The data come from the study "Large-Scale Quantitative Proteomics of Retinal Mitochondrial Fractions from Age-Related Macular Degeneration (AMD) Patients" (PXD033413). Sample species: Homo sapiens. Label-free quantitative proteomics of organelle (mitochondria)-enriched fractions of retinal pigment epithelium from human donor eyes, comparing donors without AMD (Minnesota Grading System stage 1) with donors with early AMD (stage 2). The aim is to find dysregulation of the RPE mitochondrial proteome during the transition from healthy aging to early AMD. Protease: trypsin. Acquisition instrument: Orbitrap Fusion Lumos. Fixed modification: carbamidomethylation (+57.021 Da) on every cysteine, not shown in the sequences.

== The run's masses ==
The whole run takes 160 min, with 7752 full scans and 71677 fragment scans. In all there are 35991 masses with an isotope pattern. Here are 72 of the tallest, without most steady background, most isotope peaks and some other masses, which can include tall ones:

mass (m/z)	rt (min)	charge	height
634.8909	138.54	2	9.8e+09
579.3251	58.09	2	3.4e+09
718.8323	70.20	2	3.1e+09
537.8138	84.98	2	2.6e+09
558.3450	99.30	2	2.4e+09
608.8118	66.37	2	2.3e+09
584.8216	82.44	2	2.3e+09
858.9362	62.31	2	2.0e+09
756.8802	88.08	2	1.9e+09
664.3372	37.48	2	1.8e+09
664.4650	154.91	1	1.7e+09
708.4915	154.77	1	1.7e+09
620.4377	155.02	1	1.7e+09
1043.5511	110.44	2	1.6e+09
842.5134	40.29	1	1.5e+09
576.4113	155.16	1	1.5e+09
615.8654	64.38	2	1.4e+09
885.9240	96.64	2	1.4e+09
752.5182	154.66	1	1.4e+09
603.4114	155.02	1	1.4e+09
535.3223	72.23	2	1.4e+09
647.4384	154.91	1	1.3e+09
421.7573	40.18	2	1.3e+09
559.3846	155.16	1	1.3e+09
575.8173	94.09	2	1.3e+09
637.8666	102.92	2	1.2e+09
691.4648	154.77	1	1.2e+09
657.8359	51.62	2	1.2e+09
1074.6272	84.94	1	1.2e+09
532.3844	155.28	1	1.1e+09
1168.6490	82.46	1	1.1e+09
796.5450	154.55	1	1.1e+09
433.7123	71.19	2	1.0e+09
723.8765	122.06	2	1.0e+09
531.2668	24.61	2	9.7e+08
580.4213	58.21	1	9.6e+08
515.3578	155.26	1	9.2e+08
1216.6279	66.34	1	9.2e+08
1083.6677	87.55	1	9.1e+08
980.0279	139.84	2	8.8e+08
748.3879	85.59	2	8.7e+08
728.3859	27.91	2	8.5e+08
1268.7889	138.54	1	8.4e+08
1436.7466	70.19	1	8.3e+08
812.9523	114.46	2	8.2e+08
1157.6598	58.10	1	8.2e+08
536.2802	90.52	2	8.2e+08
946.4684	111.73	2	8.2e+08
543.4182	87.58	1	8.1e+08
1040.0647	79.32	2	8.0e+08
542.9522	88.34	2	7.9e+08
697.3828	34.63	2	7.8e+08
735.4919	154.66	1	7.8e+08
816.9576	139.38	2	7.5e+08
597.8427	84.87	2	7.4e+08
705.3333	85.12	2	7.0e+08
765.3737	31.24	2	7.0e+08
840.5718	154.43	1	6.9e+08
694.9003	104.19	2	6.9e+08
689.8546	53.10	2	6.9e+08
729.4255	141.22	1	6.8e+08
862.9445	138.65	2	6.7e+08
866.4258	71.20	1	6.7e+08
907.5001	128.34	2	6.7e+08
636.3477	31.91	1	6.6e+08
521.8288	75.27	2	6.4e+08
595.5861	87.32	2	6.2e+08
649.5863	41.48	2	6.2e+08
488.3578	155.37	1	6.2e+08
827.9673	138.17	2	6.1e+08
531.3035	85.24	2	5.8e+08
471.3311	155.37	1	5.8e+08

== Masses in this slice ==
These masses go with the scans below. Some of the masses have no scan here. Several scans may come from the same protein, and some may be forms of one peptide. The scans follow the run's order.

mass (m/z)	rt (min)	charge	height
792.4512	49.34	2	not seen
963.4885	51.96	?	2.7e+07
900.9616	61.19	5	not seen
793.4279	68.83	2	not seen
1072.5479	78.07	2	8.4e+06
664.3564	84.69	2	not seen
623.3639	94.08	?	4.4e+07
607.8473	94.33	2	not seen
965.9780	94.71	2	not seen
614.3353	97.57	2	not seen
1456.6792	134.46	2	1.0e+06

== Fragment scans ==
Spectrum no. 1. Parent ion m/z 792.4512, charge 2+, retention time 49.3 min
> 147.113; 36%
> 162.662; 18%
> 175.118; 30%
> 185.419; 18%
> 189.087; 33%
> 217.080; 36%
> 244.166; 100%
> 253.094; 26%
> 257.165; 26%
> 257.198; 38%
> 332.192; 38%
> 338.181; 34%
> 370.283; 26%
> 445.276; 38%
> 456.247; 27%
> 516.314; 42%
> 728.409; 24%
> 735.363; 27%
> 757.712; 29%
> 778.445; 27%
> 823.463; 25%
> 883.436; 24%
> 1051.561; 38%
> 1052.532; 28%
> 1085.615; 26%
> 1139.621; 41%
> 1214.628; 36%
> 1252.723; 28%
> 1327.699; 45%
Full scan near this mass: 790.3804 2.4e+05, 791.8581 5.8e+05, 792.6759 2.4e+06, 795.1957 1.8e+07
Match: KKLYCIYVAIGQK - 99%
Explained peaks: 147.113 is y1; 257.198 is b2; 332.192 is y3; 370.283 is b3; 445.276 is y4; 516.314 is y5; 728.409 is y12(2+); 778.445 is y7; 1051.561 is y9; 1139.621 is b9; 1214.628 is y10; 1252.723 is b10; 1327.699 is y11

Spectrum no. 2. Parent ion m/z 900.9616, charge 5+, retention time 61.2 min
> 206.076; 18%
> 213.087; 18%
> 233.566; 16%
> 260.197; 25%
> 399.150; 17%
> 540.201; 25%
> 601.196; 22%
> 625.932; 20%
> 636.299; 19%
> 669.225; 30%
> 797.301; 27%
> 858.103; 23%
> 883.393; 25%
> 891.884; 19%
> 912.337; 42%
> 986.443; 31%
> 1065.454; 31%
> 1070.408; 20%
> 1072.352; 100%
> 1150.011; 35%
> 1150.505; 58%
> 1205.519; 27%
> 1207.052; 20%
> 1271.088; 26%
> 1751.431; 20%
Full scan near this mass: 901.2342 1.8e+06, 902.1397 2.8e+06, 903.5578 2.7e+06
Match: HCNQEQDCPDGSDEAGCLQGLNECLHNNGGCSHICTDLK as its M+1 isotope - 50%
Explained peaks: 213.087 is internal PD; 260.197 is y2; 399.150 is b6(2+); 540.201 is b4; 636.299 is y5; 797.301 is b6; 912.337 is b7; 986.443 is y26(3+); 1072.352 is b8; 1150.011 is y20(2+); 1150.505 is y20(2+)+i; 1205.519 is y21-NH3(2+)

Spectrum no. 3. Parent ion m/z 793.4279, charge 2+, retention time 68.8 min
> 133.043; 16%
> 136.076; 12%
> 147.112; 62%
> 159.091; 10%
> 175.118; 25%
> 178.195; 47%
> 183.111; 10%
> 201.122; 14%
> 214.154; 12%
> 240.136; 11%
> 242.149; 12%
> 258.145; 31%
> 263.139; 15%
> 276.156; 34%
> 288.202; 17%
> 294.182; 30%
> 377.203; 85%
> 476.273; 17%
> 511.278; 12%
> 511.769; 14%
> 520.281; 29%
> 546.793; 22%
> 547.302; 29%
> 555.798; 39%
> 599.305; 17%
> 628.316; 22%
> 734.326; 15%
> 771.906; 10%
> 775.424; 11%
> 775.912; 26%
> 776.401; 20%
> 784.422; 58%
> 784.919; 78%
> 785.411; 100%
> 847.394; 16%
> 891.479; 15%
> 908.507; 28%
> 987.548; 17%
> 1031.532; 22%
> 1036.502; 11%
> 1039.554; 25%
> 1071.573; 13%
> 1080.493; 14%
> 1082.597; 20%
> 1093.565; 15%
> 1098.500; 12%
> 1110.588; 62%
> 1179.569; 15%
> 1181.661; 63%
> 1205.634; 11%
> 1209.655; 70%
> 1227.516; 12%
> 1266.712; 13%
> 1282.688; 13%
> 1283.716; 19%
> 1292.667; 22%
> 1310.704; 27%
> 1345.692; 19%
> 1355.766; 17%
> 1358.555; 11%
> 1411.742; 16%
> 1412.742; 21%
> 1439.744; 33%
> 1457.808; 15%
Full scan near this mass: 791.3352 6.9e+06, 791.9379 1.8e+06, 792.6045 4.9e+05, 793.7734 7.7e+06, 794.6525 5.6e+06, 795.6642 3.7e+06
Match: QQWRPVLMAVTEK - 99%
Explained peaks: 147.112 is y1; 159.091 is imm. W; 183.111 is internal VT-H2O; 201.122 is internal VT; 258.145 is y2-H2O; 276.156 is y2; 377.203 is y3; 476.273 is y4; 511.278 is b8-H2O(2+); 511.769 is b8-NH3(2+); 520.281 is b8(2+); 546.793 is b9-H2O(2+); 547.302 is y5; 555.798 is b9(2+); 599.305 is b4; 784.422 is parent-H2O(2+); 784.919 is parent-NH3(2+); 891.479 is b7-NH3; 908.507 is b7; 987.548 is y9; 1039.554 is b8; 1082.597 is a9; 1093.565 is b9-NH3; 1110.588 is b9; 1181.661 is a10; 1209.655 is b10; 1310.704 is b11; 1439.744 is b12; 1457.808 is y12

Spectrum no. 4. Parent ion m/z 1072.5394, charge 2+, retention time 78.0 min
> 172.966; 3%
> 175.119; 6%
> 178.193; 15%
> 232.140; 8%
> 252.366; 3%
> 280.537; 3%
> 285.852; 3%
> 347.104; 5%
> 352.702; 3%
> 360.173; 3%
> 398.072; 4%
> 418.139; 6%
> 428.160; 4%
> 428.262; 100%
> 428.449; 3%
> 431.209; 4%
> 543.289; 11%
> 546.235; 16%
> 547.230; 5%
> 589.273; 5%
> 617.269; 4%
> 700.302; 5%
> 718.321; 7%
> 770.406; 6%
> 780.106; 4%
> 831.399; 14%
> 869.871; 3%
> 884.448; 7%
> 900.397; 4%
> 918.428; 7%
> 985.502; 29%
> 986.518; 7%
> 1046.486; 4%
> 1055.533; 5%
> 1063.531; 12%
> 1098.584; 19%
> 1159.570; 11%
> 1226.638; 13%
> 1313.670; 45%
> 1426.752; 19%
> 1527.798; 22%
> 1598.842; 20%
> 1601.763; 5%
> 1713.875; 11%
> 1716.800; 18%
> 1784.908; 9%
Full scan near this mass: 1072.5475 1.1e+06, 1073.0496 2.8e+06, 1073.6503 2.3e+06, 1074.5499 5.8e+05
Match: KACADATLSQITNNIDPVGR - 99%
Explained peaks: 175.119 is y1; 232.140 is y2; 360.173 is b3; 418.139 is internal ACAD; 428.262 is y4; 431.209 is b4; 543.289 is y5; 546.235 is b5; 589.273 is a6; 617.269 is b6; 700.302 is b7-H2O; 718.321 is b7; 770.406 is y7; 831.399 is b8; 884.448 is y8; 918.428 is b9; 985.502 is y9; 1046.486 is b10; 1063.531 is parent-H2O(2+); 1098.584 is y10; 1159.570 is b11; 1226.638 is y11; 1313.670 is y12; 1426.752 is y13; 1527.798 is y14; 1598.842 is y15; 1713.875 is y16; 1716.800 is b16; 1784.908 is y17

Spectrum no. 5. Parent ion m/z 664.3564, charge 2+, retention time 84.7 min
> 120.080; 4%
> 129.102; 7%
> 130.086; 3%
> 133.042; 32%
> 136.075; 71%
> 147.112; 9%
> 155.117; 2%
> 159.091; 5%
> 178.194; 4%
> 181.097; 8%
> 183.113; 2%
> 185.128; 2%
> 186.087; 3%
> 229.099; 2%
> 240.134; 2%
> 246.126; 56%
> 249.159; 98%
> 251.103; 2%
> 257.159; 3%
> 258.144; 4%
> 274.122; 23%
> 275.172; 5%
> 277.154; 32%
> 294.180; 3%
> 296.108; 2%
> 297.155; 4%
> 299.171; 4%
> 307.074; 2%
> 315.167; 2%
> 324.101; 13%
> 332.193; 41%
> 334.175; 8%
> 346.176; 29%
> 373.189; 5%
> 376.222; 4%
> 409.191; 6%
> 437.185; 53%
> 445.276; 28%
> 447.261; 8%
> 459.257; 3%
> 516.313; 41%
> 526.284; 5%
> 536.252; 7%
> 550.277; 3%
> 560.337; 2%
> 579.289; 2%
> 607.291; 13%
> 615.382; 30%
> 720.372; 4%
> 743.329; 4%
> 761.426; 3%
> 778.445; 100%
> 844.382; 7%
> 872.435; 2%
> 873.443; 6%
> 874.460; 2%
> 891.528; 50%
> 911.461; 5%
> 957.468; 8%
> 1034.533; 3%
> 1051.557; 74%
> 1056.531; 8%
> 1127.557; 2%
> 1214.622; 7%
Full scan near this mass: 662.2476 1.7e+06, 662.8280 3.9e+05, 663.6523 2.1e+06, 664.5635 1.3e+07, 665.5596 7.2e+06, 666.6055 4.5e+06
Against scan 1, the neutral mass is about 256.19 Da lighter. The peaks in common include scan 1's y1, y3, y4, y5, y7, y9 and y10.
Match: LYCIYVAIGQK - 99%
Explained peaks: 129.102 is y1-H2O; 130.086 is y1-NH3; 133.042 is imm. C(cam); 136.075 is imm. Y; 147.112 is y1; 185.128 is internal AI; 186.087 is internal GQ; 249.159 is a2; 257.159 is y2-H2O; 258.144 is y2-NH3; 275.172 is y2; 277.154 is b2; 296.108 is internal YC-CO; 299.171 is internal IGQ; 315.167 is y3-NH3; 324.101 is internal YC; 332.193 is y3; 334.175 is internal YVA; 376.222 is internal IYV; 409.191 is a3; 437.185 is b3; 445.276 is y4; 447.261 is internal IYVA; 516.313 is y5; 526.284 is y9(2+); 536.252 is internal CIYV; 615.382 is y6; 778.445 is y7; 891.528 is y8; 1034.533 is y9-NH3; 1051.557 is y9; 1214.622 is y10
Apparently also in the isolation window: CLVLTGFGGYDK [z=2] - 274.122 is b2; 373.189 is b3; 844.382 is y8; 957.468 is y9; 1056.531 is y10

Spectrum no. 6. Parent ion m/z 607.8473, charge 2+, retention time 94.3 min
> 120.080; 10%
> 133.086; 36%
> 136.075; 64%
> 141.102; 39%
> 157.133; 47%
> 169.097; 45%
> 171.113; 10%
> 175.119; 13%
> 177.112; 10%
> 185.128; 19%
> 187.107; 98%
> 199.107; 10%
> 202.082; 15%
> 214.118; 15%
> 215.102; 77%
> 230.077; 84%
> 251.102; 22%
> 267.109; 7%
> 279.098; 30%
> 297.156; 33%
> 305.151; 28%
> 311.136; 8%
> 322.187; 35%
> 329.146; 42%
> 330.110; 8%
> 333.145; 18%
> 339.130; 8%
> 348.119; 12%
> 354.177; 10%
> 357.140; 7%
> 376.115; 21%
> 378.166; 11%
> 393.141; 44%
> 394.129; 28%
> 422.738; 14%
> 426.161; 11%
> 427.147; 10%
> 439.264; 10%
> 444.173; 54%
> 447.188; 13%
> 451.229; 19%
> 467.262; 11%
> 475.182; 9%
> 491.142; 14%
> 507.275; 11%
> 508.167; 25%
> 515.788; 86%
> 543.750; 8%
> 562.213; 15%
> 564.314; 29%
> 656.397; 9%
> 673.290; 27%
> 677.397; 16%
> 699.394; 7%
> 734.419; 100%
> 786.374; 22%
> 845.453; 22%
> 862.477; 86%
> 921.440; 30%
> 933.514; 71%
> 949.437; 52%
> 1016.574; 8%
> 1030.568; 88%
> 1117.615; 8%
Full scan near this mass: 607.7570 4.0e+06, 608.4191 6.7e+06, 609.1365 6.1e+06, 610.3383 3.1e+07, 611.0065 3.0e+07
Match: ALPAQGLIEFR - 99%
Explained peaks: 120.080 is imm. F; 157.133 is a2; 175.119 is y1; 185.128 is b2; 297.156 is internal PAQ; 322.187 is y2; 354.177 is internal PAQG; 422.738 is y7-H2O(2+); 451.229 is y3; 467.262 is y8(2+); 507.275 is y9-NH3(2+); 515.788 is y9(2+); 564.314 is y4; 677.397 is y5; 734.419 is y6; 845.453 is y7-NH3; 862.477 is y7; 933.514 is y8; 1030.568 is y9

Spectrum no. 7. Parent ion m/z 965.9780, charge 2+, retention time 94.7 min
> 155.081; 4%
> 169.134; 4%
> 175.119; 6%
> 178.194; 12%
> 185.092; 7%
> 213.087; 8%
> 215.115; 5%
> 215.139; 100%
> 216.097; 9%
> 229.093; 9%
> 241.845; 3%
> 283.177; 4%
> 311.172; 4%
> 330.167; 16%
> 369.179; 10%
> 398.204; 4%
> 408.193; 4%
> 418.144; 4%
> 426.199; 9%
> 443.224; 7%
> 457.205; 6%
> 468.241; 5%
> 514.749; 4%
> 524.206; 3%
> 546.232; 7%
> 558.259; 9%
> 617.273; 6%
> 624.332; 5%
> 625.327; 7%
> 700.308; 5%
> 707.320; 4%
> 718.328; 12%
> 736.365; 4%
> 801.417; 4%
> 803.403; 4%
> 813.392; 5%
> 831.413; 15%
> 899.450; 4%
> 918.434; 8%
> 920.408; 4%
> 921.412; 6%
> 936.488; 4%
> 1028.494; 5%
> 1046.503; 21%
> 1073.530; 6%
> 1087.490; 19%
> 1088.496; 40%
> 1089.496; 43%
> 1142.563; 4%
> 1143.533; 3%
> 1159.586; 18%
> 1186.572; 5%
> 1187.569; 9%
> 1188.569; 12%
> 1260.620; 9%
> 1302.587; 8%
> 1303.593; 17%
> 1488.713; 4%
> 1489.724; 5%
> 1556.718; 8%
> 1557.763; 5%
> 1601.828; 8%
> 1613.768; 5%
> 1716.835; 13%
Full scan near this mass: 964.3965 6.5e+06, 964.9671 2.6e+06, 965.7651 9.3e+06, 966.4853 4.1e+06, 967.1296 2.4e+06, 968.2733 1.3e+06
Against scan 4, the neutral mass is about 213.12 Da lighter. Shared peaks include scan 4's b5, b6, b7, b8, b9, b10, b11 and b16. Moved by the same mass: scan 4's y4 to 215.139 (y2 here), y5 to 330.167 (y3 here).
Match: KACADATLSQITNNIDPV - 99%
Explained peaks: 185.092 is internal DP-CO; 213.087 is internal DP; 215.139 is y2; 216.097 is internal SQ; 229.093 is internal NN; 330.167 is y3; 418.144 is internal ACAD; 443.224 is internal ITNN; 457.205 is internal NNID; 514.749 is b10-H2O(2+); 546.232 is b5; 617.273 is b6; 700.308 is b7-H2O; 718.328 is b7; 801.417 is b15(2+); 813.392 is b8-H2O; 831.413 is b8; 918.434 is b9; 1028.494 is b10-H2O; 1046.503 is b10; 1142.563 is b11-NH3; 1159.586 is b11; 1260.620 is b12; 1488.713 is b14; 1489.724 is b14+i; 1716.835 is b16

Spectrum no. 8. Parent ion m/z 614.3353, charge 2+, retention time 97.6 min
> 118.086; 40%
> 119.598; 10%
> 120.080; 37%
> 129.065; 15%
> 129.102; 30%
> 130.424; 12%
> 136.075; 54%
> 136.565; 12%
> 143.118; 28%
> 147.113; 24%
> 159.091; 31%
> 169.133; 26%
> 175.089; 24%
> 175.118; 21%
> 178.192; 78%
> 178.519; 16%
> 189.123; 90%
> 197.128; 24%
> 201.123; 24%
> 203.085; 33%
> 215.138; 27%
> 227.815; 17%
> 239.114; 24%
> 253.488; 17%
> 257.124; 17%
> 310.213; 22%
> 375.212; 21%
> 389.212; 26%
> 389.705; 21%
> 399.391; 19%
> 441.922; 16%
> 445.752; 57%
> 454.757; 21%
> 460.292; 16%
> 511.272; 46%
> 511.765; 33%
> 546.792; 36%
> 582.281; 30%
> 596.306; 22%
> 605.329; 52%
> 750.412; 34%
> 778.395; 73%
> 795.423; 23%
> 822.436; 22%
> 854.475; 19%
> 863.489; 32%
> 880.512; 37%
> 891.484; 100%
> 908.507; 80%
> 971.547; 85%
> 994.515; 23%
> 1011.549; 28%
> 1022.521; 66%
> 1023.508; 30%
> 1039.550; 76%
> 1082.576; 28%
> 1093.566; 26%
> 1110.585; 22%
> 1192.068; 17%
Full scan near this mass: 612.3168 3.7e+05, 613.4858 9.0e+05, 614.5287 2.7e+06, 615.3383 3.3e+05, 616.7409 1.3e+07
Compared with scan 3, the neutral mass is about 358.19 Da lighter. Recurring here: scan 3's b7, b8 and b9. Shifted by that mass: scan 3's y4 to 118.086 (y1 here), y5 to 189.123 (y2 here).
Match: QQWRPVLMAV - 99%
Explained peaks: 118.086 is y1; 159.091 is imm. W; 169.133 is internal PV-CO; 175.089 is internal MA-CO; 189.123 is y2; 197.128 is internal PV; 203.085 is internal MA; 239.114 is b2-H2O; 257.124 is b2; 310.213 is internal PVL; 389.212 is b6-H2O(2+); 389.705 is b6-NH3(2+); 445.752 is b7-H2O(2+); 454.757 is b7(2+); 511.272 is b8-H2O(2+); 511.765 is b8-NH3(2+); 546.792 is b9-H2O(2+); 582.281 is b4-NH3; 605.329 is parent-H2O(2+); 778.395 is b6-NH3; 795.423 is b6; 880.512 is a7; 891.484 is b7-NH3; 908.507 is b7; 971.547 is y8; 1011.549 is a8; 1022.521 is b8-NH3; 1039.550 is b8; 1082.576 is y9-NH3; 1093.566 is b9-NH3; 1110.585 is b9

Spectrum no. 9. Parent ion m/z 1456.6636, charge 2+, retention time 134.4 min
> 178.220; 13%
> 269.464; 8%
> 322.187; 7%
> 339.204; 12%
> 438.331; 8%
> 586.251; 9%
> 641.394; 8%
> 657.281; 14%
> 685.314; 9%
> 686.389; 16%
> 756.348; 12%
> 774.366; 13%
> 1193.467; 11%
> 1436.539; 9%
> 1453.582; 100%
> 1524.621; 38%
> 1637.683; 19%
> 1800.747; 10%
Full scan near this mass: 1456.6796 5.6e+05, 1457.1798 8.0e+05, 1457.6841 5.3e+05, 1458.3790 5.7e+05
Match: VSATASDAAPLQYLAPYSGCSMGEYFR - 90%
Explained peaks: 322.187 is y2; 339.204 is internal PLQ; 685.314 is b8-H2O; 686.389 is internal PLQYLA; 756.348 is b9-H2O; 774.366 is b9; 1193.467 is y10; 1436.539 is y12-NH3; 1453.582 is y12; 1524.621 is y13; 1637.683 is y14; 1800.747 is y15

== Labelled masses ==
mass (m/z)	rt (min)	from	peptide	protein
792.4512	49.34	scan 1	KKLYCIYVAIGQK	ATP5F1A
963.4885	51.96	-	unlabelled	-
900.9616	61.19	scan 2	HCNQEQDCPDGSDEAGCLQGLNECLHNNGGCSHICTDLK as its M+1 isotope (uncertain)	LRP8, if the peptide is right
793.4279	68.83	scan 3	QQWRPVLMAVTEK	SNTB2
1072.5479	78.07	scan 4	KACADATLSQITNNIDPVGR	GNB1
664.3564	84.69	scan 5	LYCIYVAIGQK	ATP5F1A
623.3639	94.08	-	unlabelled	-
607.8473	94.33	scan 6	ALPAQGLIEFR	PURA (or a close relative)
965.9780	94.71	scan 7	KACADATLSQITNNIDPV	GNB1
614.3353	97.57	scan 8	QQWRPVLMAV	SNTB2
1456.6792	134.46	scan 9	VSATASDAAPLQYLAPYSGCSMGEYFR	ATP5F1A

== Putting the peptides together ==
- Scans 1, 5 and 9: 3 peptides of ATP synthase F(1) complex subunit alpha, mitochondrial (ATP5F1A, P25705). These scans cover residues 240-252 and 275-301 of its 553 residues.
- Scans 3 and 8: 2 peptides of Beta-2-syntrophin (SNTB2, Q13425). These scans cover residues 343-355 of its 540 residues.
- Scans 4 and 7: 2 peptides of Guanine nucleotide-binding protein G(I)/G(S)/G(T) subunit beta-1 (GNB1, P62873). These scans cover residues 23-42 of its 340 residues.